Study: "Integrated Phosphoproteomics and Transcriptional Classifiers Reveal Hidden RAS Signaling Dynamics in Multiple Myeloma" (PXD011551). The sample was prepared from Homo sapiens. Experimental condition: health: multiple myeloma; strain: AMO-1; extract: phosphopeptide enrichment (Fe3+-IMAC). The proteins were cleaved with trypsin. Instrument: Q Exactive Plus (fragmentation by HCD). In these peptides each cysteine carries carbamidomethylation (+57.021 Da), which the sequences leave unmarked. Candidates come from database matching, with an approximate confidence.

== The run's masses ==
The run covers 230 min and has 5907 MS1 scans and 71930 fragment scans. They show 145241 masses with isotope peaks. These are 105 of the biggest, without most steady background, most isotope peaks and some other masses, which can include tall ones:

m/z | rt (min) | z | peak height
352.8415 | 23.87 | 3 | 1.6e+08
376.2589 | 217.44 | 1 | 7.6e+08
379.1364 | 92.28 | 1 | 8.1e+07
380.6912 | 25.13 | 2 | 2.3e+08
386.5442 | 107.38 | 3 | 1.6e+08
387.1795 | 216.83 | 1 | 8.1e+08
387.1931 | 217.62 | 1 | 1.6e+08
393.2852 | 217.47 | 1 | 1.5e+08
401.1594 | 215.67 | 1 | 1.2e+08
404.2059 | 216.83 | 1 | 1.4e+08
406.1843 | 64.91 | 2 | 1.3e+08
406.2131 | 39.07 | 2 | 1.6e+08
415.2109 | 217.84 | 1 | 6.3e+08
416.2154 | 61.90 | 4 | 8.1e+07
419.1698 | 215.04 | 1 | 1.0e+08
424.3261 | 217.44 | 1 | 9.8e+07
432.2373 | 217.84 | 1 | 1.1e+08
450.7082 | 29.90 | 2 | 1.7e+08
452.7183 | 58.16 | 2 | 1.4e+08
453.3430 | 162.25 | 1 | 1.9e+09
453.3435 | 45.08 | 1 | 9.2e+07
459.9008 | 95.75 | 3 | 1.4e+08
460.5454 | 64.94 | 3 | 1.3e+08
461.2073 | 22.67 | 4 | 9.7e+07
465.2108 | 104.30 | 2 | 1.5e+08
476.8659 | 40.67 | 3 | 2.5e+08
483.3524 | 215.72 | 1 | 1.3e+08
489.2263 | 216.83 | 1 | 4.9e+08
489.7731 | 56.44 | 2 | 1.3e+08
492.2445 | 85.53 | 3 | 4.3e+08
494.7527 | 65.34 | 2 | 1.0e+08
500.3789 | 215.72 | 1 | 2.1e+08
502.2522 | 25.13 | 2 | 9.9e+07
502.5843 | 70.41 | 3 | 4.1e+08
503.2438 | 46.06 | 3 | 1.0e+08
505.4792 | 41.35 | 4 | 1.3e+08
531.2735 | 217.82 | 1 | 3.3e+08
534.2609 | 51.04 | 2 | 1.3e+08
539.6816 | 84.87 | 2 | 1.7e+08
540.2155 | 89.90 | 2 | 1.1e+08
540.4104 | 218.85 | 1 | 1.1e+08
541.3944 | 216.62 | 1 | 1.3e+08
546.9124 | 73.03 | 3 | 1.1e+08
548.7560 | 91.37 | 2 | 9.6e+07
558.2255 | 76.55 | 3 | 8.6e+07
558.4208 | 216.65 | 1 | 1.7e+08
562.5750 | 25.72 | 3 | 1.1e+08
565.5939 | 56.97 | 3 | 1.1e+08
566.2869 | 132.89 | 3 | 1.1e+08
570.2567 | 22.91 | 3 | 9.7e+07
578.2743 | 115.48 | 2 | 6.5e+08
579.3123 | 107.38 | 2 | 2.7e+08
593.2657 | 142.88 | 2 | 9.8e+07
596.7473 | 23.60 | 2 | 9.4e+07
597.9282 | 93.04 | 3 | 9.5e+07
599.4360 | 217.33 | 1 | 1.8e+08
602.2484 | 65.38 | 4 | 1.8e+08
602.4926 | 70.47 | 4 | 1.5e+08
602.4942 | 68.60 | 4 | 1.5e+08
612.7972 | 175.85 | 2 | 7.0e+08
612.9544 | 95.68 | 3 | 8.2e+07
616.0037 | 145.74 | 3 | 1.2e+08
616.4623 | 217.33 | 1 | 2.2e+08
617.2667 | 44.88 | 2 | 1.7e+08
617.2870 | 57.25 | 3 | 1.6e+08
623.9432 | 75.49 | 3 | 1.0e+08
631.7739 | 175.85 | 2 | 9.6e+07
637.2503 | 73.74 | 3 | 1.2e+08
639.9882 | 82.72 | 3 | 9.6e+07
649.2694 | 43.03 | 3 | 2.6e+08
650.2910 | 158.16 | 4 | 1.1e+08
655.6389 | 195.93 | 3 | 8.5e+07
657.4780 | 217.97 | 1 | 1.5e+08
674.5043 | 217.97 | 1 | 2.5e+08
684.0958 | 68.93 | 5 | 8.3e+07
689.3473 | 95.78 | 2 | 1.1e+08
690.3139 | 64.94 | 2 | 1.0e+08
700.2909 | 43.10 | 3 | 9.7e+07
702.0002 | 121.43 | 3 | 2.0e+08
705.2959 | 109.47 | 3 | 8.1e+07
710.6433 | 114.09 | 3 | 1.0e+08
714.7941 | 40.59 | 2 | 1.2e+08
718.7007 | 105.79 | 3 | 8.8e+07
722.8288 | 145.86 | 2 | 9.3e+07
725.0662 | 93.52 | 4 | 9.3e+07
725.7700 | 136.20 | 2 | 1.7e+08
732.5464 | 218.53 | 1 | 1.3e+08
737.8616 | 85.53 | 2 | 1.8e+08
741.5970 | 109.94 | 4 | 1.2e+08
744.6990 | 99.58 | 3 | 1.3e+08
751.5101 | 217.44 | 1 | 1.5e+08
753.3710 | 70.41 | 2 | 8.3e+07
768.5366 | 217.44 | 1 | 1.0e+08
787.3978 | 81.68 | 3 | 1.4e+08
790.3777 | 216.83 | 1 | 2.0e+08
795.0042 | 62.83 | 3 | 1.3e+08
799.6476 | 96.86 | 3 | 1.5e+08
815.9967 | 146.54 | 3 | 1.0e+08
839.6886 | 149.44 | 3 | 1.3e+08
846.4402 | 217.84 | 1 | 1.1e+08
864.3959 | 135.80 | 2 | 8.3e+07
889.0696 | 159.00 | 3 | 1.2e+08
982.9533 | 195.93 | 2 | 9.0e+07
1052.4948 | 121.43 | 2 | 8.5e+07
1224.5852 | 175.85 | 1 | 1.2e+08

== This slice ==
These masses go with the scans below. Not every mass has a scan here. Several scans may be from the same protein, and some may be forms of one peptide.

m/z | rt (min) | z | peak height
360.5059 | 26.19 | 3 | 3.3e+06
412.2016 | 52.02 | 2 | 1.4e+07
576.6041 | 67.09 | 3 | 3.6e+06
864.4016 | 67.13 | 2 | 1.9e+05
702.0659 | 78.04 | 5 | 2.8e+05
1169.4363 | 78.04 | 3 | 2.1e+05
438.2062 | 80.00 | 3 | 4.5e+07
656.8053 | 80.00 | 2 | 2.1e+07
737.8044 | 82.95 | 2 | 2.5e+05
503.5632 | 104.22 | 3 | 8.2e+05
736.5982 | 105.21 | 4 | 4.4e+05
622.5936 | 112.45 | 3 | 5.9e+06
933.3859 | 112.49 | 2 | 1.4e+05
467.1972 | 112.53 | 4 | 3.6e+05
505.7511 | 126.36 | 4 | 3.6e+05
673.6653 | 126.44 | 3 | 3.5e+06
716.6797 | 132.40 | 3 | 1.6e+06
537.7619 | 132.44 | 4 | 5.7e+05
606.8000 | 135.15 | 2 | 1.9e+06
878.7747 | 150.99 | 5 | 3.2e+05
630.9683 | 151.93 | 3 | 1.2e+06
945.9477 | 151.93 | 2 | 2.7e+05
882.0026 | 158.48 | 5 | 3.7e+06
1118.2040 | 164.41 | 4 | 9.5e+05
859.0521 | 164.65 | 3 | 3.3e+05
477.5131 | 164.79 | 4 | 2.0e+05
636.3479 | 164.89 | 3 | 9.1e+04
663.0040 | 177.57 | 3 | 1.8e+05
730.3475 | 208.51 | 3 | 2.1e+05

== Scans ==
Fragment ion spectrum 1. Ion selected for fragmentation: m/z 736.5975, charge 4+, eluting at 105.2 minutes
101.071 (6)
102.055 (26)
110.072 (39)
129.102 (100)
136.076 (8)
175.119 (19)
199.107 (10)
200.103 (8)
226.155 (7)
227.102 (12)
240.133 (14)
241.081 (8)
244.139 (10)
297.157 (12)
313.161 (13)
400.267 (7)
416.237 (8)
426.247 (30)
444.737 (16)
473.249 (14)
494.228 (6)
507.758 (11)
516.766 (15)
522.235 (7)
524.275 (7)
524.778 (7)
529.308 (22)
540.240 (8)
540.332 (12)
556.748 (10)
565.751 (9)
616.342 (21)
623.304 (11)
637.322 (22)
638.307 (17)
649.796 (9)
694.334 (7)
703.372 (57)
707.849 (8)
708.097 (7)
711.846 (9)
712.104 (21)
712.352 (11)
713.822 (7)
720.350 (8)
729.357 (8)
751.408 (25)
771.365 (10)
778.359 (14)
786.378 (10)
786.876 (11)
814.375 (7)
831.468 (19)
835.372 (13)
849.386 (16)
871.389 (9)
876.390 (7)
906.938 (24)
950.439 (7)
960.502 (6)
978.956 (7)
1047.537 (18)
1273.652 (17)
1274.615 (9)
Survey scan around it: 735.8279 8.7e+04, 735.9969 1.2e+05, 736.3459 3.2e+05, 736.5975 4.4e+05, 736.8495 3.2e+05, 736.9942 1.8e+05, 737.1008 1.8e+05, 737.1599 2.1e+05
Peptide call: RSS[Phospho]LPLDHGSPAQENPESEKSSPAVSR picked at isotope +1 0.85 or RS[Phospho]SLPLDHGSPAQENPESEKSSPAVSR picked at isotope +1 0.15
The doubt is over which residue is modified.
Source protein: DENN domain-containing protein 4C (DENND4C, Q5VZ89)
Assigned peaks under the best match: 175.119 -> y1, 529.308 -> y5, 616.342 -> y6, 703.372 -> y7, 831.468 -> y8, 416.237 -> y8^2, 960.502 -> y9, 1047.537 -> y10, 524.275 -> y10^2, 1273.652 -> y12, 637.322 -> y12^2, 694.334 -> y13^2, 906.938 -> y17^2, 950.439 -> y18^2, 978.956 -> y19^2, 244.139 -> b2, 849.386 -> b7, 522.235 -> b9^2, 565.751 -> b10^2, 649.796 -> b12^2, 713.822 -> b13^2, 778.359 -> b14^2, 835.372 -> b15^2, 814.375 -> y15-NH3^2, 313.161 -> b3-H3PO4, 426.247 -> b4-H3PO4, 751.408 -> b7-H3PO4, 444.737 -> b8-H3PO4^2, 473.249 -> b9-H3PO4^2, 516.766 -> b10-H3PO4^2, 556.748 -> b10-H2O^2, 729.357 -> b14-H3PO4^2, 786.378 -> b15-H3PO4^2, 711.846 -> parent-H3PO4^4, 199.107 -> internal-PE-CO, 200.103 -> internal-AQ, 227.102 -> internal-PE, 297.157 -> internal-PAQ, 540.240 -> internal-PAQEN, 101.071 -> imm Q, 102.055 -> imm E, 110.072 -> imm H, 524.778 -> y10^2 M+1, 786.876 -> b15-H3PO4^2 M+1

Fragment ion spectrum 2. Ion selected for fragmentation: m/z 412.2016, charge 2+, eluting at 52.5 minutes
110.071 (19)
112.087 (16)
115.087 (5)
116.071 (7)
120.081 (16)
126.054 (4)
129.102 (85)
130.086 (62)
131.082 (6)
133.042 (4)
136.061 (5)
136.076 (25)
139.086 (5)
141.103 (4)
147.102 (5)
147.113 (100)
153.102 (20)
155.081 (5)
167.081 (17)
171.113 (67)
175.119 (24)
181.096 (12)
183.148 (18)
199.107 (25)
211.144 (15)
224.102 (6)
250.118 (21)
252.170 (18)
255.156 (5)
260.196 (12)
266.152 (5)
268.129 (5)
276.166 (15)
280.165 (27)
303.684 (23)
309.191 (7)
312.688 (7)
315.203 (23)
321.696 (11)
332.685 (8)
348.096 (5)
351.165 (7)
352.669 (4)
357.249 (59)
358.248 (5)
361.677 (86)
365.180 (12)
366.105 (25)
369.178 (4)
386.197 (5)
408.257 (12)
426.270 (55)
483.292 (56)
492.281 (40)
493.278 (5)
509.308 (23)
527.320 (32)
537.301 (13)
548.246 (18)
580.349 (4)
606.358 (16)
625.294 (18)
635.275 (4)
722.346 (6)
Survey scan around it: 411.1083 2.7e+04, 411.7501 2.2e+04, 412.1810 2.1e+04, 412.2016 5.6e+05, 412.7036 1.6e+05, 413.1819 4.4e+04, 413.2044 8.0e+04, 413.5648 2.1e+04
Peptide call: TPTS[Phospho]PIK 0.75 or TPTS[Phospho]PLK 0.20
The I/L forms fit the peaks equally well.
Source protein: Protein phosphatase 1 regulatory subunit 12A (PPP1R12A, O14974) (or a close relative)
Assigned peaks under the best match: 147.113 -> y1, 260.196 -> y2, 357.249 -> y3, 625.294 -> y5, 722.346 -> y6, 361.677 -> y6^2, 199.107 -> b2, 129.102 -> y1-H2O, 130.086 -> y1-NH3, 426.270 -> y4-H3PO4, 527.320 -> y5-H3PO4, 312.688 -> y6-H3PO4^2, 352.669 -> y6-H2O^2, 181.096 -> b2-H2O, 369.178 -> b4-H3PO4, 171.113 -> a2, 183.148 -> internal-PI-CO, 211.144 -> internal-PI, 348.096 -> internal-PTS[Phospho]-H2O, 366.105 -> internal-PTS[Phospho]

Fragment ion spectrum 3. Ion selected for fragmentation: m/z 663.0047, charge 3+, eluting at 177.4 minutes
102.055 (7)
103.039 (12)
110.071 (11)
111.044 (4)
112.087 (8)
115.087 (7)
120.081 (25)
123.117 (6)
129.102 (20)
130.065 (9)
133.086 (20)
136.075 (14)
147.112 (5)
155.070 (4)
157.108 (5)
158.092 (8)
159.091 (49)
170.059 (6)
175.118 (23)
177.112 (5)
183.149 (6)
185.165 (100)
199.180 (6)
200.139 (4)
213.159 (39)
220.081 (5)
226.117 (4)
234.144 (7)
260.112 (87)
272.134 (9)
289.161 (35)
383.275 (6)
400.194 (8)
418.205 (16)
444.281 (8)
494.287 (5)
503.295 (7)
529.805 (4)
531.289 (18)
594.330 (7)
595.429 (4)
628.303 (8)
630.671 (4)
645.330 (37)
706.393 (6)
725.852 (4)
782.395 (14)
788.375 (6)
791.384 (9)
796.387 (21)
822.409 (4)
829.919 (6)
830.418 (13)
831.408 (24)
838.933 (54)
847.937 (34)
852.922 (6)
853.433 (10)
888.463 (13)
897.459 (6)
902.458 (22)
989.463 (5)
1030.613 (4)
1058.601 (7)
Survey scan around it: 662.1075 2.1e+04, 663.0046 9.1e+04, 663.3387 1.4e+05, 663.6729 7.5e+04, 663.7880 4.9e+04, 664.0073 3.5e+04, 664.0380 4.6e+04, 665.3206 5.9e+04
Peptide call: LVLIRHGES[Phospho]AWNLENR 0.99
Source protein: Phosphoglycerate mutase 1 (PGAM1, P18669)
Assigned peaks: 175.118 -> y1, 289.161 -> y2, 418.205 -> y3, 531.289 -> y4, 645.330 -> y5, 831.408 -> y6, 213.159 -> b2, 595.429 -> b5, 157.108 -> y1-H2O, 158.092 -> y1-NH3, 272.134 -> y2-NH3, 400.194 -> y3-H2O, 628.303 -> y5-NH3, 725.852 -> y12-H3PO4^2, 782.395 -> y13-H3PO4^2, 838.933 -> y14-H3PO4^2, 888.463 -> y15-H3PO4^2, 494.287 -> b9-H3PO4^2, 1058.601 -> b10-H3PO4, 529.805 -> b10-H3PO4^2, 185.165 -> a2, 383.275 -> internal-LIR, 102.055 -> imm E, 110.071 -> imm H, 112.087 -> imm R-NH3, 159.091 -> imm W

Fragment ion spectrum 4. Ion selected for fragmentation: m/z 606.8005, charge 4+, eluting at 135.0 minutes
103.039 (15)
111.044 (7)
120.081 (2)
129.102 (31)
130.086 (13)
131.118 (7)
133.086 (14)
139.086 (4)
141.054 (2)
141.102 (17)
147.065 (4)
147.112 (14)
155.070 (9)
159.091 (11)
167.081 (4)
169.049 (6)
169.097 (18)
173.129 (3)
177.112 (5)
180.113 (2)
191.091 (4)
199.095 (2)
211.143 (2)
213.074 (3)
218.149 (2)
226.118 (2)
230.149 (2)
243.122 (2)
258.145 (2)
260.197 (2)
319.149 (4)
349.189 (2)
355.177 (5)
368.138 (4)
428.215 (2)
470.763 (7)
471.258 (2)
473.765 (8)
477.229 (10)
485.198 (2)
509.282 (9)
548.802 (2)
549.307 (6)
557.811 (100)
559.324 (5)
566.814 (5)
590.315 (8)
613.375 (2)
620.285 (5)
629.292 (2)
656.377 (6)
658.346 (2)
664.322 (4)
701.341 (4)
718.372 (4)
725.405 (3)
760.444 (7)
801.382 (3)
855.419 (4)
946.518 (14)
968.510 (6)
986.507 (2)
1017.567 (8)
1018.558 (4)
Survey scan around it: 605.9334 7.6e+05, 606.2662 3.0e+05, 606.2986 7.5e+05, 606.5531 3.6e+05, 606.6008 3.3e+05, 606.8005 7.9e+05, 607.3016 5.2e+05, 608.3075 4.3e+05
Peptide call: LCFSRHPTGNSITKS[Phospho]PPLMAK picked at isotope +2 0.75 or LCFSRHPTGNS[Phospho]ITKSPPLMAK picked at isotope +2 0.05
The doubt is over which residue is modified.
Source protein: DENN domain-containing protein 4C (DENND4C, Q5VZ89), if the peptide is right
Assigned peaks under the best match: 147.112 -> y1, 218.149 -> y2, 349.189 -> y3, 559.324 -> y5, 656.377 -> y6, 664.322 -> b5, 801.382 -> b6, 629.292 -> b11^2, 129.102 -> y1-H2O, 130.086 -> y1-NH3, 725.405 -> y7-H3PO4, 620.285 -> b11-H2O^2, 120.081 -> imm F

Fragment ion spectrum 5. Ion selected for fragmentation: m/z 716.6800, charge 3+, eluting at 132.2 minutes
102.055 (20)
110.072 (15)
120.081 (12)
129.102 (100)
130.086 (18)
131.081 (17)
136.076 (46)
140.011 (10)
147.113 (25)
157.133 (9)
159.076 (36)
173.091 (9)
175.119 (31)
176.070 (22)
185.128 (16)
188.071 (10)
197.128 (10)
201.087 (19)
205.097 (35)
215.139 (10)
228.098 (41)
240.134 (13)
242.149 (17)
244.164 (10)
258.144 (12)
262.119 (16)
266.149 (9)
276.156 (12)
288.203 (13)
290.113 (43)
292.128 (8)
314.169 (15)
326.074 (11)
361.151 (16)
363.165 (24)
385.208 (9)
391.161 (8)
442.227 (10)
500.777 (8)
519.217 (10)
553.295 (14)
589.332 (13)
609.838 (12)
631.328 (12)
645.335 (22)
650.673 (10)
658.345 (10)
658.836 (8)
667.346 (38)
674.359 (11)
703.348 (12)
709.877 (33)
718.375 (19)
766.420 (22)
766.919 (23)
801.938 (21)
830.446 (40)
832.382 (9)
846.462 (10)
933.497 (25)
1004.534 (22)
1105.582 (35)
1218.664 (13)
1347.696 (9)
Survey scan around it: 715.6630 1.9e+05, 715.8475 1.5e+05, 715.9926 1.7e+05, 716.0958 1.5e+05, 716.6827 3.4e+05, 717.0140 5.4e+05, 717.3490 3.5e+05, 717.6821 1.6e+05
Peptide call: TGS[Phospho]YGALAEITASKEGQKEK 0.95
Source protein: Protein phosphatase 1 regulatory subunit 12A (PPP1R12A, O14974)
Assigned peaks: 147.113 -> y1, 276.156 -> y2, 589.332 -> y5, 718.375 -> y6, 846.462 -> y7, 933.497 -> y8, 1004.534 -> y9, 1105.582 -> y10, 553.295 -> y10^2, 1218.664 -> y11, 609.838 -> y11^2, 674.359 -> y12^2, 709.877 -> y13^2, 766.420 -> y14^2, 801.938 -> y15^2, 830.446 -> y16^2, 159.076 -> b2, 326.074 -> b3, 129.102 -> y1-H2O, 130.086 -> y1-NH3, 258.144 -> y2-H2O, 228.098 -> b3-H3PO4, 391.161 -> b4-H3PO4, 519.217 -> b6-H3PO4, 832.382 -> b9-H3PO4, 131.081 -> a2, 157.133 -> internal-AL-CO, 173.091 -> internal-TA, 185.128 -> internal-AL, 197.128 -> internal-IT-H2O, 201.087 -> internal-AE, 215.139 -> internal-IT, 242.149 -> internal-GAL, 292.128 -> internal-YGA, 314.169 -> internal-LAE, 385.208 -> internal-ALAE, 102.055 -> imm E, 136.076 -> imm Y, 766.919 -> y14^2 M+1

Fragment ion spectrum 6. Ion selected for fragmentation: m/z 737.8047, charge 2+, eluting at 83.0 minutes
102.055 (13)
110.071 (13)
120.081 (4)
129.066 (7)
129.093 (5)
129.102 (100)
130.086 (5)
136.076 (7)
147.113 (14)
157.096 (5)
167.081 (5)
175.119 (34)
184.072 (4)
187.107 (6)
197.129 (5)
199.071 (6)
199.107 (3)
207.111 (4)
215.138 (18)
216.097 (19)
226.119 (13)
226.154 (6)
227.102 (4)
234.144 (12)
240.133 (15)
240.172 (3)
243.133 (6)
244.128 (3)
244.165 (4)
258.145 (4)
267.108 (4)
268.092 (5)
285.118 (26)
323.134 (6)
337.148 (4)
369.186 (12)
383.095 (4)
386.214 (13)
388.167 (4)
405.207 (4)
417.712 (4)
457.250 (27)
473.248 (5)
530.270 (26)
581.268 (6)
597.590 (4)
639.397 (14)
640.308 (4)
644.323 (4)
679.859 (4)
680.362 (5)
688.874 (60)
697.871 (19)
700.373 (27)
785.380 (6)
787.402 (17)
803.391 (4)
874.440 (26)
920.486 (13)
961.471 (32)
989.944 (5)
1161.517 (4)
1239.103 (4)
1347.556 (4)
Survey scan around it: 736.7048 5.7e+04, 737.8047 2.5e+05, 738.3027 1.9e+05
Peptide call: TNS[Phospho]MSSSGLGSPNR 0.99
Source protein: CCR4-NOT transcription complex subunit 2 (CNOT2, Q9NZN8)
Assigned peaks: 175.119 -> y1, 386.214 -> y3, 473.248 -> y4, 530.270 -> y5, 700.373 -> y7, 787.402 -> y8, 874.440 -> y9, 961.471 -> y10, 216.097 -> b2, 383.095 -> b3, 369.186 -> y3-NH3, 1161.517 -> y12-H3PO4, 581.268 -> y12-H3PO4^2, 199.071 -> b2-NH3, 285.118 -> b3-H3PO4, 240.133 -> internal-SGL-H2O, 258.145 -> internal-SGL

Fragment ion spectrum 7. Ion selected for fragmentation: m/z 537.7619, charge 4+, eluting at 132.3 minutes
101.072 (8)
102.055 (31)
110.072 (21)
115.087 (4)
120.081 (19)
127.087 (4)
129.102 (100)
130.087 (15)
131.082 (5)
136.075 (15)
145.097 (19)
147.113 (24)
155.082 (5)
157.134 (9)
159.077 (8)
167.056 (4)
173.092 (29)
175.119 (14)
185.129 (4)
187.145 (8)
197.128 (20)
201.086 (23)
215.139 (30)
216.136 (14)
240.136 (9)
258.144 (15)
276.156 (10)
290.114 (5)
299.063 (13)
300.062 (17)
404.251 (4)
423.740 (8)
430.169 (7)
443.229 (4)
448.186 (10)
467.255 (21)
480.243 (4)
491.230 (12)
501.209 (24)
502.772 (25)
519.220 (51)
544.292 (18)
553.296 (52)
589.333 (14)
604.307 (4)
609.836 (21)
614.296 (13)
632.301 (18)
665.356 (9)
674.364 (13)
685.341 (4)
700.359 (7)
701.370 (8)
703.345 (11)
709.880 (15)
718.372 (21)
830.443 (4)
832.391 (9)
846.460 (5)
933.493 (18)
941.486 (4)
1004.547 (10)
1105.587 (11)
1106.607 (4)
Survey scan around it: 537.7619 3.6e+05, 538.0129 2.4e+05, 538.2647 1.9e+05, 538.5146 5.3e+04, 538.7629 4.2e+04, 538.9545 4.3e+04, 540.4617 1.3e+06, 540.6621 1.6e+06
The same neutral mass as scan 5, at another charge and at about the same time. Shared peaks include that scan's y8, y9, y10, y10^2, y11^2, y12^2, y13^2 and y16^2.
Peptide call: TGS[Phospho]YGALAEITASKEGQKEK 0.95
Source protein: Protein phosphatase 1 regulatory subunit 12A (PPP1R12A, O14974)
Assigned peaks: 147.113 -> y1, 276.156 -> y2, 404.251 -> y3, 589.333 -> y5, 718.372 -> y6, 846.460 -> y7, 423.740 -> y7^2, 933.493 -> y8, 467.255 -> y8^2, 1004.547 -> y9, 502.772 -> y9^2, 1105.587 -> y10, 553.296 -> y10^2, 609.836 -> y11^2, 674.364 -> y12^2, 709.880 -> y13^2, 830.443 -> y16^2, 159.077 -> b2, 129.102 -> y1-H2O, 130.087 -> y1-NH3, 258.144 -> y2-H2O, 700.359 -> y6-H2O, 544.292 -> y10-H2O^2, 665.356 -> y12-H2O^2, 701.370 -> y13-NH3^2, 448.186 -> b5-H3PO4, 519.220 -> b6-H3PO4, 632.301 -> b7-H3PO4, 703.345 -> b8-H3PO4, 832.391 -> b9-H3PO4, 131.082 -> a2, 145.097 -> internal-TA-CO, 155.082 -> internal-TA-H2O, 157.134 -> internal-AL-CO, 173.092 -> internal-TA, 185.129 -> internal-AL, 187.145 -> internal-IT-CO, 197.128 -> internal-IT-H2O, 201.086 -> internal-AE, 215.139 -> internal-IT, 216.136 -> internal-SK, 101.072 -> imm Q, 102.055 -> imm E, 136.075 -> imm Y

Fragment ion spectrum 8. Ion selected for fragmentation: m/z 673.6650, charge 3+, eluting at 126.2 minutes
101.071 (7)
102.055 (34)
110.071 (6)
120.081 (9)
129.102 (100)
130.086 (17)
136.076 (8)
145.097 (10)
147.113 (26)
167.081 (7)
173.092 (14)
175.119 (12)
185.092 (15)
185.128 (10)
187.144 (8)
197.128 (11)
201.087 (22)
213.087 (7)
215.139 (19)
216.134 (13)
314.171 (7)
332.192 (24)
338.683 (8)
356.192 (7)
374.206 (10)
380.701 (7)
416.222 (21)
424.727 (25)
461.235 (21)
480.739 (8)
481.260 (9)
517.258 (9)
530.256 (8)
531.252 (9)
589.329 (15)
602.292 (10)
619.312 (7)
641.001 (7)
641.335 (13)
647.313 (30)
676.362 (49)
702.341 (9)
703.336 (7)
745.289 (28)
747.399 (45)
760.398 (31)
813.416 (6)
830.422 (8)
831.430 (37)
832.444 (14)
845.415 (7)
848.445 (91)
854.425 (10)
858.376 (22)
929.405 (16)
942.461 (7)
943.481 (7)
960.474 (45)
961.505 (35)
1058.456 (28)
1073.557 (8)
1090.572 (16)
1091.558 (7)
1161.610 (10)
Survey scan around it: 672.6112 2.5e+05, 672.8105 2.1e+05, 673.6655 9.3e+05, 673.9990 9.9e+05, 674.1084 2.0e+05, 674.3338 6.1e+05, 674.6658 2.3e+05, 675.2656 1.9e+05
Peptide call: KTGS[Phospho]YGALAEITASKEGQK 0.60 or KT[Phospho]GSYGALAEITASKEGQK 0.35
The doubt is over which residue is modified.
Source protein: Protein phosphatase 1 regulatory subunit 12A (PPP1R12A, O14974)
Assigned peaks under the best match: 147.113 -> y1, 332.192 -> y3, 461.235 -> y4, 589.329 -> y5, 676.362 -> y6, 338.683 -> y6^2, 747.399 -> y7, 374.206 -> y7^2, 848.445 -> y8, 424.727 -> y8^2, 1090.572 -> y10, 1161.610 -> y11, 745.289 -> b7, 858.376 -> b8, 929.405 -> b9, 1058.456 -> b10, 129.102 -> y1-H2O, 130.086 -> y1-NH3, 356.192 -> b4-H3PO4, 647.313 -> b7-H3PO4, 760.398 -> b8-H3PO4, 380.701 -> b8-H3PO4^2, 831.430 -> b9-H3PO4, 416.222 -> b9-H3PO4^2, 960.474 -> b10-H3PO4, 480.739 -> b10-H3PO4^2, 1073.557 -> b11-H3PO4, 641.001 -> parent-H3PO4^3, 145.097 -> internal-TA-CO, 173.092 -> internal-TA, 185.128 -> internal-AL, 187.144 -> internal-IT-CO, 197.128 -> internal-IT-H2O, 201.087 -> internal-AE, 215.139 -> internal-IT, 216.134 -> internal-SK, 314.171 -> internal-LAE, 101.071 -> imm Q, 102.055 -> imm E, 136.076 -> imm Y, 641.335 -> parent-H3PO4^3 M+1

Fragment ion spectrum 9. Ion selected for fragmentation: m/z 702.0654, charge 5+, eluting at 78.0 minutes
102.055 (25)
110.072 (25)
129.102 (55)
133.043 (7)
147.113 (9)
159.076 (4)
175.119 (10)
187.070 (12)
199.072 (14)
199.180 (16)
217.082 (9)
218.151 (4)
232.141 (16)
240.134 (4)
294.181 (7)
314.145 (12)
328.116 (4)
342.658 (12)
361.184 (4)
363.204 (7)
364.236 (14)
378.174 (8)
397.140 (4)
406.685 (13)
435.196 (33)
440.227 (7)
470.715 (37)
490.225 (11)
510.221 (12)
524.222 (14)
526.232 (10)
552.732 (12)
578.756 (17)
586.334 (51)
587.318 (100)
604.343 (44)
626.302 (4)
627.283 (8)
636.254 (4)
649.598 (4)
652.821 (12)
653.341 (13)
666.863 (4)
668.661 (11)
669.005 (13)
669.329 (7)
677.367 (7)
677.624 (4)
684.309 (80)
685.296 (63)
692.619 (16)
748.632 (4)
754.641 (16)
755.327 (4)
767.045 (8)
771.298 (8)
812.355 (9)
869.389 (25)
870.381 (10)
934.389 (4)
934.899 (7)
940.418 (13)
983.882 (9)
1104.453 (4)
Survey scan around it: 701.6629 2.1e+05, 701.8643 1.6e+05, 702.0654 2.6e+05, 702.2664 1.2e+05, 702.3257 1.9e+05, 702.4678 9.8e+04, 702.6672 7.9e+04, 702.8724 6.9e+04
Peptide call: LIHGEDS[Phospho]DSEGEEEGRGSS[Phospho]GCSEAGGAGHEEGR picked at isotope +2 0.20 or LIHGEDS[Phospho]DSEGEEEGRGS[Phospho]SGCSEAGGAGHEEGR picked at isotope +2 0.15 or LIHGEDSDS[Phospho]EGEEEGRGSS[Phospho]GCSEAGGAGHEEGR picked at isotope +2 0.15 or LIHGEDSDS[Phospho]EGEEEGRGS[Phospho]SGCSEAGGAGHEEGR picked at isotope +2 0.10
The doubt is over which residue is modified.
Source protein: (E3-independent) E2 ubiquitin-conjugating enzyme (UBE2O, Q9C0C9), if the peptide is right
Assigned peaks under the best match: 175.119 -> y1, 232.141 -> y2, 361.184 -> y3, 490.225 -> y4, 627.283 -> y5, 314.145 -> y5^2, 684.309 -> y6, 342.658 -> y6^2, 378.174 -> y7^2, 812.355 -> y8, 406.685 -> y8^2, 869.389 -> y9, 435.196 -> y9^2, 940.418 -> y10, 470.715 -> y10^2, 578.756 -> y12^2, 364.236 -> b3, 526.232 -> y11-H2O^2, 199.180 -> a2, 102.055 -> imm E, 110.072 -> imm H, 133.043 -> imm C(cam)

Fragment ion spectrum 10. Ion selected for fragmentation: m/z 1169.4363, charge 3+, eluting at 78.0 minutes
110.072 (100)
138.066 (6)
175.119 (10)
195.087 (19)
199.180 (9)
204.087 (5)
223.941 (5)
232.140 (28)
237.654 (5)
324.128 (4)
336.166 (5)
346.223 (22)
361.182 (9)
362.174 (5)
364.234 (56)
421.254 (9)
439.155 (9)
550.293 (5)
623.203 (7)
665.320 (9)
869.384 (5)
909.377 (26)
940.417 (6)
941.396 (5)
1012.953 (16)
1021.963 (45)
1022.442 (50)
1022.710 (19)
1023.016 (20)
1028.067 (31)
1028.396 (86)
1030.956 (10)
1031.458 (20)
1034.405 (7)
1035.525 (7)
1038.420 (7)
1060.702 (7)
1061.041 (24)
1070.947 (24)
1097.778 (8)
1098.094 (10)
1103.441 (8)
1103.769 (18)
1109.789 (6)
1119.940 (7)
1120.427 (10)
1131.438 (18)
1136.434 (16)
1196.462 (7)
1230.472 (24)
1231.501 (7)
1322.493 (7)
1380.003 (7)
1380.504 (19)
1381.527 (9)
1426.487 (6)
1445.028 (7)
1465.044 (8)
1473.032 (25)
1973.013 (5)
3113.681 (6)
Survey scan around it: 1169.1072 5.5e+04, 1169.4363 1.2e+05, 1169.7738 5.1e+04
Peptide call: LIHGEDS[Phospho]DS[Phospho]EGEEEGRGSSGCSEAGGAGHEEGR picked at isotope +2 0.90
Source protein: (E3-independent) E2 ubiquitin-conjugating enzyme (UBE2O, Q9C0C9)
Assigned peaks: 175.119 -> y1, 232.140 -> y2, 361.182 -> y3, 869.384 -> y9, 940.417 -> y10, 909.377 -> y19^2, 1038.420 -> y21^2, 1131.438 -> y23^2, 364.234 -> b3, 421.254 -> b4, 550.293 -> b5, 665.320 -> b6, 1230.472 -> y25-H3PO4^2, 346.223 -> b3-H2O, 199.180 -> a2, 324.128 -> internal-HGE, 439.155 -> internal-HGED, 110.072 -> imm H

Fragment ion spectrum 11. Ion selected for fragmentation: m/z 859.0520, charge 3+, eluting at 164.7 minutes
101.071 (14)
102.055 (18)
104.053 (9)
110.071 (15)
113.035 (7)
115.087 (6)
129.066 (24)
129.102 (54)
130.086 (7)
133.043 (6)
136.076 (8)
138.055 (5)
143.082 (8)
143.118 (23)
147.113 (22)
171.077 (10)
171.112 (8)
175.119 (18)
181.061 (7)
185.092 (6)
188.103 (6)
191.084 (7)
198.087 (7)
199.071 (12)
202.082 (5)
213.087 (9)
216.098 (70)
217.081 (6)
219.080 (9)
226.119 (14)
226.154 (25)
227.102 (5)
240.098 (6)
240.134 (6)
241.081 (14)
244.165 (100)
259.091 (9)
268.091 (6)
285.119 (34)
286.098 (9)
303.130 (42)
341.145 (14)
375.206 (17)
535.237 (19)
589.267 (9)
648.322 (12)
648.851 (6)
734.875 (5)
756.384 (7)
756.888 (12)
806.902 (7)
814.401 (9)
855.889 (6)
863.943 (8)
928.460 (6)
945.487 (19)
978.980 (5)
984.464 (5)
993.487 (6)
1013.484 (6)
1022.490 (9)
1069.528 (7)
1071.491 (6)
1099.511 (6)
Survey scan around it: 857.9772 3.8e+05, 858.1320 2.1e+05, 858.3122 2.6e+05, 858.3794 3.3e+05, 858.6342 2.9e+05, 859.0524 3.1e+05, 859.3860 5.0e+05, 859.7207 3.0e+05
Peptide call: TNSMSSSGLGSPNRSS[Phospho]PSIICMPK 0.75 or TNSMSSSGLGSPNRS[Phospho]SPSIICMPK 0.15 or TNSMSSSGLGS[Phospho]PNRSSPSIICMPK 0.10
The doubt is over which residue is modified.
Source protein: CCR4-NOT transcription complex subunit 2 (CNOT2, Q9NZN8)
Assigned peaks under the best match: 147.113 -> y1, 244.165 -> y2, 375.206 -> y3, 535.237 -> y4, 648.322 -> y5, 945.487 -> y8, 855.889 -> y15^2, 984.464 -> y18^2, 1071.491 -> y20^2, 216.098 -> b2, 303.130 -> b3, 129.102 -> y1-H2O, 130.086 -> y1-NH3, 226.154 -> y2-H2O, 928.460 -> y8-NH3, 734.875 -> y13-H3PO4^2, 806.902 -> y15-H3PO4^2, 978.980 -> y19-H3PO4^2, 198.087 -> b2-H2O, 199.071 -> b2-NH3, 285.119 -> b3-H2O, 143.118 -> internal-GL-CO, 171.112 -> internal-GL, 185.092 -> internal-SP, 191.084 -> internal-SM-CO, 202.082 -> internal-NS, 219.080 -> internal-SM, 104.053 -> imm M, 133.043 -> imm C(cam)

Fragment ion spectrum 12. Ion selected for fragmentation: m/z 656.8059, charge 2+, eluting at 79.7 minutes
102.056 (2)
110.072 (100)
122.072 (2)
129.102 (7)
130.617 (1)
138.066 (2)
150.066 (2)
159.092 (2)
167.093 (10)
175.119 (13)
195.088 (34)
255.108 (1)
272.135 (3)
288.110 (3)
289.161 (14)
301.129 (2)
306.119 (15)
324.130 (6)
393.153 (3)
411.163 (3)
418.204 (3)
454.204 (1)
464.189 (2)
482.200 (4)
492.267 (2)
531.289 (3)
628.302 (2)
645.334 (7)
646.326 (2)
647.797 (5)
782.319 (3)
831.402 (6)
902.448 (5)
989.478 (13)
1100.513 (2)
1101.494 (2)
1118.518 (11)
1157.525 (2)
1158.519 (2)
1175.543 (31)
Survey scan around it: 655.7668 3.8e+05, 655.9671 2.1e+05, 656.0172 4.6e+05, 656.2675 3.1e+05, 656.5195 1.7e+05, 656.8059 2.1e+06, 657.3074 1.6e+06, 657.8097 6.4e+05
Relative to scan 3, the neutral mass is about 674.40 Da lighter. The peaks in common include that scan's y1, y2, y3, y4, y5 and y6.
Peptide call: HGESAWNLENR 0.99
Source protein: Phosphoglycerate mutase 1 (PGAM1, P18669)
Assigned peaks: 175.119 -> y1, 289.161 -> y2, 418.204 -> y3, 531.289 -> y4, 645.334 -> y5, 831.402 -> y6, 902.448 -> y7, 989.478 -> y8, 1118.518 -> y9, 1175.543 -> y10, 195.088 -> b2, 324.130 -> b3, 411.163 -> b4, 482.200 -> b5, 782.319 -> b7, 272.135 -> y2-NH3, 628.302 -> y5-NH3, 1100.513 -> y9-H2O, 1101.494 -> y9-NH3, 1157.525 -> y10-H2O, 1158.519 -> y10-NH3, 306.119 -> b3-H2O, 393.153 -> b4-H2O, 464.189 -> b5-H2O, 167.093 -> a2, 454.204 -> a5, 647.797 -> parent-H2O^2, 301.129 -> internal-WN, 102.056 -> imm E, 110.072 -> imm H, 159.092 -> imm W

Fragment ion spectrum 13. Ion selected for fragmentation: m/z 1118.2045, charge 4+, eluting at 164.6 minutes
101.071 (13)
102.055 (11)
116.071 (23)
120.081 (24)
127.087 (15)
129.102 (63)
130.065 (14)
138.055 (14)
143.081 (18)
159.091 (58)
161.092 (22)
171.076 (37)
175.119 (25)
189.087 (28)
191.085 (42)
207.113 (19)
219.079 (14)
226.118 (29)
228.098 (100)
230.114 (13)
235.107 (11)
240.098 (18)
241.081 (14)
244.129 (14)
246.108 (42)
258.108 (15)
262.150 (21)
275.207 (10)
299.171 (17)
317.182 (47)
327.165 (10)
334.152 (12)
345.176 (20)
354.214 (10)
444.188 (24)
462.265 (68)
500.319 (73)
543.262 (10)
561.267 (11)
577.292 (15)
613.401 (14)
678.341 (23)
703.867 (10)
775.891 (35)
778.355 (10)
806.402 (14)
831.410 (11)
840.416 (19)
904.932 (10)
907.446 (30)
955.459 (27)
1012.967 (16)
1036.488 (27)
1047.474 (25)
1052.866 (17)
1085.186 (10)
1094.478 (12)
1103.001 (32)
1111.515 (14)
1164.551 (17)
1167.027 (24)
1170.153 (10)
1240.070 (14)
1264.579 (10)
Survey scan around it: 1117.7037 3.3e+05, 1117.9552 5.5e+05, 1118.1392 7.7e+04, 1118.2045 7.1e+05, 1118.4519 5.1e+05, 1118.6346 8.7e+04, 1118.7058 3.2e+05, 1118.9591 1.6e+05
Peptide call: STGVSFWTQDS[Phospho]DENEQEQQS[Phospho]DTEEGSNKKETQTDSISR picked at isotope +2 0.45 or STGVSFWT[Phospho]QDSDENEQEQQS[Phospho]DTEEGSNKKETQTDSISR picked at isotope +2 0.35 or STGVS[Phospho]FWTQDSDENEQEQQS[Phospho]DTEEGSNKKETQTDSISR picked at isotope +2 0.10
The doubt is over which residue is modified.
Source protein: Protein phosphatase 1 regulatory subunit 12A (PPP1R12A, O14974)
Assigned peaks under the best match: 175.119 -> y1, 262.150 -> y2, 462.265 -> y4, 577.292 -> y5, 678.341 -> y6, 806.402 -> y7, 907.446 -> y8, 1036.488 -> y9, 703.867 -> y12^2, 775.891 -> y14^2, 840.416 -> y15^2, 904.932 -> y16^2, 955.459 -> y17^2, 1012.967 -> y18^2, 189.087 -> b2, 246.108 -> b3, 345.176 -> b4, 831.410 -> y15-H2O^2, 1047.474 -> y19-H3PO4^2, 1111.515 -> y20-H3PO4^2, 1240.070 -> y22-H3PO4^2, 171.076 -> b2-H2O, 228.098 -> b3-H2O, 327.165 -> b4-H2O, 561.267 -> b6-H2O, 161.092 -> a2, 317.182 -> a4, 207.113 -> internal-SF-CO, 226.118 -> internal-GVS-H2O, 230.114 -> internal-TQ, 235.107 -> internal-SF, 240.098 -> internal-EQ-H2O, 244.129 -> internal-GVS, 258.108 -> internal-EQ, 334.152 -> internal-FW, 101.071 -> imm Q, 102.055 -> imm E, 120.081 -> imm F, 159.091 -> imm W

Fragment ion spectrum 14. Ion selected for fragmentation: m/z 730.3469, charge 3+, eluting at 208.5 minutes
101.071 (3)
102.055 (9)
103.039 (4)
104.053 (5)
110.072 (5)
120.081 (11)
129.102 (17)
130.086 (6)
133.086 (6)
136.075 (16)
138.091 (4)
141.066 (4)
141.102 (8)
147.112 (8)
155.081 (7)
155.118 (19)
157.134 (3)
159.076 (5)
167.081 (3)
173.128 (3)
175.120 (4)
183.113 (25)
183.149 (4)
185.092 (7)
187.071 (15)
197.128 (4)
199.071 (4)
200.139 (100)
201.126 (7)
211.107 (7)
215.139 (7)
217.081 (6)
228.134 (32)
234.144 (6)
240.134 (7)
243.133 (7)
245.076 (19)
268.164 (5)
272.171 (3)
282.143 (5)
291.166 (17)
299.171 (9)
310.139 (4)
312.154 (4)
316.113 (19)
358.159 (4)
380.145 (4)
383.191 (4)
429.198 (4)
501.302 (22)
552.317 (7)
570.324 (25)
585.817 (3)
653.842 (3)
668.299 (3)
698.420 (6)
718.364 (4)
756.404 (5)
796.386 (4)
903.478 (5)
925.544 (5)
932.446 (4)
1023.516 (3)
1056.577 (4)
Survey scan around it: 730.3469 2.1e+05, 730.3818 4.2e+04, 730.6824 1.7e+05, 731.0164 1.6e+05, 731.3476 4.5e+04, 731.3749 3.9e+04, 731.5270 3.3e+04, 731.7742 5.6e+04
Peptide call: NLADEIESYMNLKS[Phospho]PLGSK 0.99
Source protein: DENN domain-containing protein 4C (DENND4C, Q5VZ89)
Assigned peaks: 147.112 -> y1, 234.144 -> y2, 291.166 -> y3, 501.302 -> y5, 668.299 -> y6, 1023.516 -> y9, 228.134 -> b2, 299.171 -> b3, 129.102 -> y1-H2O, 130.086 -> y1-NH3, 570.324 -> y6-H3PO4, 698.420 -> y7-H3PO4, 925.544 -> y9-H3PO4, 1056.577 -> y10-H3PO4, 653.842 -> y12-H3PO4^2, 718.364 -> y13-H3PO4^2, 211.107 -> b2-NH3, 282.143 -> b3-NH3, 200.139 -> a2, 159.076 -> internal-AD-CO, 187.071 -> internal-AD, 199.071 -> internal-ES-H2O, 215.139 -> internal-EI-CO, 217.081 -> internal-ES, 243.133 -> internal-EI, 245.076 -> internal-DE, 268.164 -> internal-PLG, 316.113 -> internal-ADE, 358.159 -> internal-DEI, 380.145 -> internal-ESY, 429.198 -> internal-LADE, 102.055 -> imm E, 104.053 -> imm M, 136.075 -> imm Y

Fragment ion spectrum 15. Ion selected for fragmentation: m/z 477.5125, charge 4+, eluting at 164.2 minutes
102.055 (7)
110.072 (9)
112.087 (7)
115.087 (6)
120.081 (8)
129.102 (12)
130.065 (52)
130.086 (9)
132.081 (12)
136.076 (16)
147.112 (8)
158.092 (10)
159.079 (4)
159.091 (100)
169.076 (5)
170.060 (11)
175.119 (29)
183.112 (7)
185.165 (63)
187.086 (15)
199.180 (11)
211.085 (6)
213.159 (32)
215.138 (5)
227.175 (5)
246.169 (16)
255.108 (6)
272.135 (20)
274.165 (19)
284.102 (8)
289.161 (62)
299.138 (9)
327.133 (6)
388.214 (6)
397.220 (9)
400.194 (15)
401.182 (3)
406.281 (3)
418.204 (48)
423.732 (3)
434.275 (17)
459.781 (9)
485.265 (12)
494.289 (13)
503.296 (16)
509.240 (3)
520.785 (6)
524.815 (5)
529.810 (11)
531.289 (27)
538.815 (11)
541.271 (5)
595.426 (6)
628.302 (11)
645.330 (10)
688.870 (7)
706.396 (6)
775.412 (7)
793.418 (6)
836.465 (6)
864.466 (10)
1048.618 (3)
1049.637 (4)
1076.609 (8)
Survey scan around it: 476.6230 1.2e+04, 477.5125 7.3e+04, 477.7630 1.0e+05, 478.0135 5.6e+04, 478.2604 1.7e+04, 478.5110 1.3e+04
Against scan 3, the neutral mass is about 79.97 Da lighter. Recurring here: that scan's b2, b5, y1, y2, y3, y4 and y5.
Peptide call: LVLIRHGESAWNLENR 0.99
Source protein: Phosphoglycerate mutase 1 (PGAM1, P18669)
Assigned peaks: 175.119 -> y1, 289.161 -> y2, 418.204 -> y3, 531.289 -> y4, 645.330 -> y5, 213.159 -> b2, 595.426 -> b5, 459.781 -> b8^2, 503.296 -> b9^2, 1076.609 -> b10, 538.815 -> b10^2, 688.870 -> b12^2, 158.092 -> y1-NH3, 272.135 -> y2-NH3, 400.194 -> y3-H2O, 628.302 -> y5-NH3, 494.289 -> b9-H2O^2, 529.810 -> b10-H2O^2, 185.165 -> a2, 1048.618 -> a10, 199.180 -> internal-LI-CO, 227.175 -> internal-LI, 102.055 -> imm E, 110.072 -> imm H, 112.087 -> imm R-NH3, 159.091 -> imm W

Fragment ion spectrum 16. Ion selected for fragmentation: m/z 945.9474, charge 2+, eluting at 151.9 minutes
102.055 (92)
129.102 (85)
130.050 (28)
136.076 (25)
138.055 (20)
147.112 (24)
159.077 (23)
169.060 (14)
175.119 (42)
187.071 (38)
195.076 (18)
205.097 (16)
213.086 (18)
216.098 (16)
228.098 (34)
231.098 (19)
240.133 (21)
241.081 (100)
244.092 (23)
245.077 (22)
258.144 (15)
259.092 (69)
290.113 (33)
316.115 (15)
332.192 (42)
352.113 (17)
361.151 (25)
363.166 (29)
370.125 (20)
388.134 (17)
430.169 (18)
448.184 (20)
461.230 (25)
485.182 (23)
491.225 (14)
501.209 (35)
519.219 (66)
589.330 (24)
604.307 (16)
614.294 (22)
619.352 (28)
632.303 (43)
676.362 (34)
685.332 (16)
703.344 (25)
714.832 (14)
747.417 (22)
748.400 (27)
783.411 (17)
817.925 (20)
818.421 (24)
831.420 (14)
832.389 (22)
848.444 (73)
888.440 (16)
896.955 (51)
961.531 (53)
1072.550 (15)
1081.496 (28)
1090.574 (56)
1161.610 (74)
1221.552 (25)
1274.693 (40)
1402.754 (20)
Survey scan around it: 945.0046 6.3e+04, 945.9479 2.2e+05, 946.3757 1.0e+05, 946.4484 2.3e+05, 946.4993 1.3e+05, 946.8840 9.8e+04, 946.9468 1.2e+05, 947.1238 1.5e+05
Against scan 5, the neutral mass is about 257.14 Da lighter. Shared peaks include scan 5's b2 and y1. Shifted by that mass: that scan's y5 to 332.192 (y3 here), y7 to 589.330 (y5 here), y8 to 676.362 (y6 here), y10 to 848.444 (y8 here), y11 to 961.531 (y9 here).
Peptide call: TGS[Phospho]YGALAEITASKEGQK 0.95
Source protein: Protein phosphatase 1 regulatory subunit 12A (PPP1R12A, O14974)
Assigned peaks: 147.112 -> y1, 332.192 -> y3, 589.330 -> y5, 676.362 -> y6, 848.444 -> y8, 961.531 -> y9, 1090.574 -> y10, 1161.610 -> y11, 1274.693 -> y12, 1402.754 -> y14, 783.411 -> y15^2, 159.077 -> b2, 129.102 -> y1-H2O, 258.144 -> y2-NH3, 831.420 -> y8-NH3, 817.925 -> y16-H3PO4^2, 228.098 -> b3-H3PO4, 448.184 -> b5-H3PO4, 519.219 -> b6-H3PO4, 632.303 -> b7-H3PO4, 703.344 -> b8-H3PO4, 832.389 -> b9-H3PO4, 896.955 -> parent-H3PO4^2, 169.060 -> internal-EG-H2O, 187.071 -> internal-EG, 102.055 -> imm E, 136.076 -> imm Y, 818.421 -> y16-H3PO4^2 M+1

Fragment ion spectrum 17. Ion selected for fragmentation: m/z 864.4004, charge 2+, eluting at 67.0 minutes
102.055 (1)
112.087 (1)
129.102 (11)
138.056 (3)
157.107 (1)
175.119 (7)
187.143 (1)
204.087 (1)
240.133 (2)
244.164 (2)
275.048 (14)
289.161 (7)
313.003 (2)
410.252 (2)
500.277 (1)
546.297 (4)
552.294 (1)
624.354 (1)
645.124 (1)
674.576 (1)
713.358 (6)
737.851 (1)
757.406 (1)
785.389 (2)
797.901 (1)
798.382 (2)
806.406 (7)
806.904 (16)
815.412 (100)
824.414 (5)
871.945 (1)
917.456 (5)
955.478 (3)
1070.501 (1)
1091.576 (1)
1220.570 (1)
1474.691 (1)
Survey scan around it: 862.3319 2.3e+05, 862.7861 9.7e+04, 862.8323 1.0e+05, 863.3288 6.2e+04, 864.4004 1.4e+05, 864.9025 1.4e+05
Peptide call: RLAS[Phospho]TSDIEEKENR 0.85
Source protein: Protein phosphatase 1 regulatory subunit 12A (PPP1R12A, O14974)
Assigned peaks: 175.119 -> y1, 289.161 -> y2, 546.297 -> y4, 917.456 -> y7, 1220.570 -> y10, 157.107 -> y1-H2O, 410.252 -> b4-H3PO4, 713.358 -> b7-H3PO4, 955.478 -> b9-H3PO4, 815.412 -> parent-H3PO4^2, 102.055 -> imm E, 112.087 -> imm R-NH3

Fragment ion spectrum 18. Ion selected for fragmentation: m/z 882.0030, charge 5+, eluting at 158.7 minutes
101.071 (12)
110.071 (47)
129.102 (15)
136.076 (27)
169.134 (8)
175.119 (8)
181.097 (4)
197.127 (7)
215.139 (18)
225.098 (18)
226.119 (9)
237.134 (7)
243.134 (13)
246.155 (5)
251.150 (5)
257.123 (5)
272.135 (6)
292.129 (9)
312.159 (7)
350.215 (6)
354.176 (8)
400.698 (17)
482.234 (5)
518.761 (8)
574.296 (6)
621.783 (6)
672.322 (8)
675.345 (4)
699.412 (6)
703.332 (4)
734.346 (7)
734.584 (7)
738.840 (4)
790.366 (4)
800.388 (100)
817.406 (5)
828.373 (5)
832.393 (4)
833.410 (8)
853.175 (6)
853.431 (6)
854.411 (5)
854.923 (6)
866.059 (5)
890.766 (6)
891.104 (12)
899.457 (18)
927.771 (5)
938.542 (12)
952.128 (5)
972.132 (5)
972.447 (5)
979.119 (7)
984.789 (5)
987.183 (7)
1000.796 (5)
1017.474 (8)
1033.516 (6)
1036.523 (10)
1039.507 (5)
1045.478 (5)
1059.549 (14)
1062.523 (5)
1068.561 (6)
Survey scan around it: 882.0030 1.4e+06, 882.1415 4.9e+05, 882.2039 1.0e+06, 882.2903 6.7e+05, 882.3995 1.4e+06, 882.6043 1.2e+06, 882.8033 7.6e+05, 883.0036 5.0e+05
Peptide call: LESIDNHSS[Phospho]TGGQSDQGYGSKDELIKDDAEIHVPEEQAAR 0.15 or LESIDNHSSTGGQS[Phospho]DQGYGSKDELIKDDAEIHVPEEQAAR 0.15 or LESIDNHSSTGGQSDQGYGS[Phospho]KDELIKDDAEIHVPEEQAAR 0.15 or LESIDNHS[Phospho]STGGQSDQGYGSKDELIKDDAEIHVPEEQAAR 0.15
The doubt is over which residue is modified.
Source protein: a variant or close relative of DENN domain-containing protein 4C (DENND4C, Q5VZ89), if the peptide is right
Assigned peaks under the best match: 175.119 -> y1, 246.155 -> y2, 574.296 -> y5, 703.332 -> y6, 800.388 -> y7, 400.698 -> y7^2, 899.457 -> y8, 1036.523 -> y9, 518.761 -> y9^2, 675.345 -> y12^2, 790.366 -> y14^2, 854.411 -> y15^2, 817.406 -> y22^3, 890.766 -> y24^3, 1000.796 -> y27^3, 1062.523 -> y29^3, 243.134 -> b2, 672.322 -> b6, 312.159 -> b3-H2O, 215.139 -> a2, 169.134 -> internal-VP-CO, 197.127 -> internal-VP, 225.098 -> internal-HS, 237.134 -> internal-HV, 251.150 -> internal-IH, 350.215 -> internal-IHV, 101.071 -> imm Q, 110.071 -> imm H, 136.076 -> imm Y, 891.104 -> y24^3 M+1

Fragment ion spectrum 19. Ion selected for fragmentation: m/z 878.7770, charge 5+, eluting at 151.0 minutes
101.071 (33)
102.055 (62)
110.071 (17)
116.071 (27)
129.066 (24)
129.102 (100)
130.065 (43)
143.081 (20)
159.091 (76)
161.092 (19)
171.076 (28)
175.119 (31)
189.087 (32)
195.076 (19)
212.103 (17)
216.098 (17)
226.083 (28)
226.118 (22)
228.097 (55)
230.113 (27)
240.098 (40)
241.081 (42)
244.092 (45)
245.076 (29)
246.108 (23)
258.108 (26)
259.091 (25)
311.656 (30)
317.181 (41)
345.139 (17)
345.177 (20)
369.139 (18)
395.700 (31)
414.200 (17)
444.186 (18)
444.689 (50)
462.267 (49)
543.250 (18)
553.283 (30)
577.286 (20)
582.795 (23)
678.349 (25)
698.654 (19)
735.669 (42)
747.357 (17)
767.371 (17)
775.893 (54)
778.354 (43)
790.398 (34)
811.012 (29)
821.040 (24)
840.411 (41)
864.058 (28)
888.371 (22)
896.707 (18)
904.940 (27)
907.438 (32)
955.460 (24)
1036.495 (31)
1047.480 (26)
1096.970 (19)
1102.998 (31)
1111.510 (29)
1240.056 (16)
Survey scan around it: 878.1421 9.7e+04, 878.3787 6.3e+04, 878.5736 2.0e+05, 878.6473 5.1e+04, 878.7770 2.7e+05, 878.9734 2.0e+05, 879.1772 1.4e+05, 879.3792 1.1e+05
Peptide call: STGVSFWTQDSDENEQEQQS[Phospho]DTEEGSNKKETQTDSISR picked at isotope +2 0.85
Source protein: Protein phosphatase 1 regulatory subunit 12A (PPP1R12A, O14974)
Assigned peaks: 175.119 -> y1, 462.267 -> y4, 577.286 -> y5, 678.349 -> y6, 907.438 -> y8, 1036.495 -> y9, 582.795 -> y10^2, 775.893 -> y14^2, 840.411 -> y15^2, 904.940 -> y16^2, 955.460 -> y17^2, 189.087 -> b2, 246.108 -> b3, 345.177 -> b4, 767.371 -> y14-NH3^2, 1047.480 -> y19-H3PO4^2, 1111.510 -> y20-H3PO4^2, 1240.056 -> y22-H3PO4^2, 171.076 -> b2-H2O, 228.097 -> b3-H2O, 414.200 -> b5-H2O, 747.357 -> b7-H2O, 161.092 -> a2, 317.181 -> a4, 345.139 -> internal-TQD, 101.071 -> imm Q, 102.055 -> imm E, 159.091 -> imm W

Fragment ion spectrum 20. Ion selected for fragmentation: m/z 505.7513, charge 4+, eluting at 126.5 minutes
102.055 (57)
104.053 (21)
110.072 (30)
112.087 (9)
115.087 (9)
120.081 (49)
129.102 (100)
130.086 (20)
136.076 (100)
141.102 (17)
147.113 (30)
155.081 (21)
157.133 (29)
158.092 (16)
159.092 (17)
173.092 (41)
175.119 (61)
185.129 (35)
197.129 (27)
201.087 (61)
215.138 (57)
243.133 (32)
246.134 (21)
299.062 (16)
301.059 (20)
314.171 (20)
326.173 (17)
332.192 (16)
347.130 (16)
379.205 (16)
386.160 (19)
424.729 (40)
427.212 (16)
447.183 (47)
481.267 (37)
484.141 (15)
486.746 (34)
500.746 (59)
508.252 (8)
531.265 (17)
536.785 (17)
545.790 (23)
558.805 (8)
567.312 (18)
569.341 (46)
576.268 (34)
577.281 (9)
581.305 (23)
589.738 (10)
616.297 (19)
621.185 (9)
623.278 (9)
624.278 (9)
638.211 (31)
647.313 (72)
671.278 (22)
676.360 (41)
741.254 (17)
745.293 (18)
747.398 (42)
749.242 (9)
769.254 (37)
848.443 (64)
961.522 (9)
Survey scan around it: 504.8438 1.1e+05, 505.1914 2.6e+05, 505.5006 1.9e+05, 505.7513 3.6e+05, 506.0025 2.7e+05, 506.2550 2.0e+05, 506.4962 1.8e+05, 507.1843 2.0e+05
Peptide call: KTGS[Phospho]YGALAEITASKEGQK picked at isotope +1 0.60 or KT[Phospho]GSYGALAEITASKEGQK picked at isotope +1 0.35
The doubt is over which residue is modified.
Source protein: Protein phosphatase 1 regulatory subunit 12A (PPP1R12A, O14974)
Assigned peaks under the best match: 147.113 -> y1, 332.192 -> y3, 676.360 -> y6, 747.398 -> y7, 848.443 -> y8, 424.729 -> y8^2, 961.522 -> y9, 481.267 -> y9^2, 545.790 -> y10^2, 581.305 -> y11^2, 745.293 -> b7, 129.102 -> y1-H2O, 130.086 -> y1-NH3, 536.785 -> y10-H2O^2, 576.268 -> b6-H3PO4, 647.313 -> b7-H3PO4, 314.171 -> internal-LAE, 102.055 -> imm E, 136.076 -> imm Y

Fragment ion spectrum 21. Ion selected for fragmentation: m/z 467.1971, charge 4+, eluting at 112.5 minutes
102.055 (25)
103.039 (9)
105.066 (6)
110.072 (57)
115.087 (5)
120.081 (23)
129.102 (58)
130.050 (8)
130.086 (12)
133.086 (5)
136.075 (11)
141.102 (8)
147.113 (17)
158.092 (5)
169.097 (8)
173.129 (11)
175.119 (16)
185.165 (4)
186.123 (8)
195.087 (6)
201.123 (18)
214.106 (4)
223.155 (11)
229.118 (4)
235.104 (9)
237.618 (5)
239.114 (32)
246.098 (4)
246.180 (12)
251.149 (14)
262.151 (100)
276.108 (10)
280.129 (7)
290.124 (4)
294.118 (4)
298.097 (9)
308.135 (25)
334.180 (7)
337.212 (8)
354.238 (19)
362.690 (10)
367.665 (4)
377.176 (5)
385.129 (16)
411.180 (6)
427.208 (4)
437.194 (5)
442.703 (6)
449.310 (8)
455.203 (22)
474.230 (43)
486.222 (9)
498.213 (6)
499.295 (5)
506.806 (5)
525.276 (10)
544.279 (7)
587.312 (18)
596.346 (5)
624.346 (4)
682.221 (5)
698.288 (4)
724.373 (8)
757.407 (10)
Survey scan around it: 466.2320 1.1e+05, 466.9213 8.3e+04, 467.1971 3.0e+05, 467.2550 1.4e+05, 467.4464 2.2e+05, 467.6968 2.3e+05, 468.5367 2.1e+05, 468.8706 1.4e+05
Peptide call: THS[Phospho]FENVSCHLPDSR 0.98
Source protein: DENN domain-containing protein 4C (DENND4C, Q5VZ89)
Assigned peaks: 175.119 -> y1, 262.151 -> y2, 377.176 -> y3, 474.230 -> y4, 237.618 -> y4^2, 587.312 -> y5, 724.373 -> y6, 362.690 -> y6^2, 442.703 -> y7^2, 486.222 -> y8^2, 239.114 -> b2, 682.221 -> b5, 158.092 -> y1-NH3, 308.135 -> b3-H3PO4, 455.203 -> b4-H3PO4, 698.288 -> b6-H3PO4, 223.155 -> internal-HL-CO, 251.149 -> internal-HL, 298.097 -> internal-CH, 385.129 -> internal-SCH, 411.180 -> internal-CHL, 498.213 -> internal-SCHL, 102.055 -> imm E, 110.072 -> imm H, 120.081 -> imm F

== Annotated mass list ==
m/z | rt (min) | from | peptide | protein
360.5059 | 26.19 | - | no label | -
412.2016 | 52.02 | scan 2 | TPTS[Phospho]PIK (I or L uncertain) | PPP1R12A (or a close relative)
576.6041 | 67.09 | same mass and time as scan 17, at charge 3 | RLAS[Phospho]TSDIEEKENR | PPP1R12A
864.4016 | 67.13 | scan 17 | RLAS[Phospho]TSDIEEKENR | PPP1R12A
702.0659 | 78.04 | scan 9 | LIHGEDS[Phospho]DSEGEEEGRGSS[Phospho]GCSEAGGAGHEEGR picked at isotope +2 (only a guess) | UBE2O, if the peptide is right
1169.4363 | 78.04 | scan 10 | LIHGEDS[Phospho]DS[Phospho]EGEEEGRGSSGCSEAGGAGHEEGR picked at isotope +2 | UBE2O
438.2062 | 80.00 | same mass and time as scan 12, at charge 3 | HGESAWNLENR | PGAM1
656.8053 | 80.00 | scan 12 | HGESAWNLENR | PGAM1
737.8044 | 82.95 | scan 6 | TNS[Phospho]MSSSGLGSPNR | CNOT2
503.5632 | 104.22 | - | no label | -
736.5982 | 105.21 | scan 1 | RSS[Phospho]LPLDHGSPAQENPESEKSSPAVSR picked at isotope +1 (site uncertain) | DENND4C
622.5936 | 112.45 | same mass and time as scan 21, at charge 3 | THS[Phospho]FENVSCHLPDSR | DENND4C
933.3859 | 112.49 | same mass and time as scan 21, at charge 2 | THS[Phospho]FENVSCHLPDSR | DENND4C
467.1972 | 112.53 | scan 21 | THS[Phospho]FENVSCHLPDSR | DENND4C
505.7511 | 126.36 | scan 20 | KTGS[Phospho]YGALAEITASKEGQK picked at isotope +1 (site uncertain) | PPP1R12A
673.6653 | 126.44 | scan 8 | KTGS[Phospho]YGALAEITASKEGQK (site uncertain) | PPP1R12A
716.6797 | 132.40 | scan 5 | TGS[Phospho]YGALAEITASKEGQKEK | PPP1R12A
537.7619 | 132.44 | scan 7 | TGS[Phospho]YGALAEITASKEGQKEK | PPP1R12A
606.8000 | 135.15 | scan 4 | LCFSRHPTGNSITKS[Phospho]PPLMAK picked at isotope +2 (uncertain) | DENND4C, if the peptide is right
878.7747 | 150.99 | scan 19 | STGVSFWTQDSDENEQEQQS[Phospho]DTEEGSNKKETQTDSISR picked at isotope +2 | PPP1R12A
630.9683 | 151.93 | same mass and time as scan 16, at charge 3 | TGS[Phospho]YGALAEITASKEGQK | PPP1R12A
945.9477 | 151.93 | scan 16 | TGS[Phospho]YGALAEITASKEGQK | PPP1R12A
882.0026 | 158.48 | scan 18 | LESIDNHSS[Phospho]TGGQSDQGYGSKDELIKDDAEIHVPEEQAAR (only a guess) | a variant or close relative of DENND4C, if the peptide is right
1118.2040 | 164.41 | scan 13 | STGVSFWTQDS[Phospho]DENEQEQQS[Phospho]DTEEGSNKKETQTDSISR picked at isotope +2 (site uncertain) | PPP1R12A
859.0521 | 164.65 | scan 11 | TNSMSSSGLGSPNRSS[Phospho]PSIICMPK (site uncertain) | CNOT2
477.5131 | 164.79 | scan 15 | LVLIRHGESAWNLENR | PGAM1
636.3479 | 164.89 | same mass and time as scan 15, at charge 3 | LVLIRHGESAWNLENR | PGAM1
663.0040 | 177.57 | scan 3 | LVLIRHGES[Phospho]AWNLENR | PGAM1
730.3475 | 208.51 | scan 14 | NLADEIESYMNLKS[Phospho]PLGSK | DENND4C

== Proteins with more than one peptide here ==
- Scans 1, 14 and 21: 3 peptides of DENN domain-containing protein 4C (DENND4C, Q5VZ89). These scans cover residues 1097-1111, 1231-1249 and 1276-1302 of its 1909 residues. Scans 4 and 18 may belong here too.
- Scans 2, 5, 7, 8, 13, 16, 17, 19 and 20: 6 peptides of Protein phosphatase 1 regulatory subunit 12A (PPP1R12A, O14974). These scans cover residues 406-412, 442-462, 504-517 and 852-889 of its 1030 residues. 1 of the peptides could also come from a close relative.
- Scans 3, 12 and 15: 2 peptides of Phosphoglycerate mutase 1 (PGAM1, P18669). These scans cover residues 6-21 of its 254 residues.
- Scans 6 and 11: 2 peptides of CCR4-NOT transcription complex subunit 2 (CNOT2, Q9NZN8). These scans cover residues 155-178 of its 540 residues.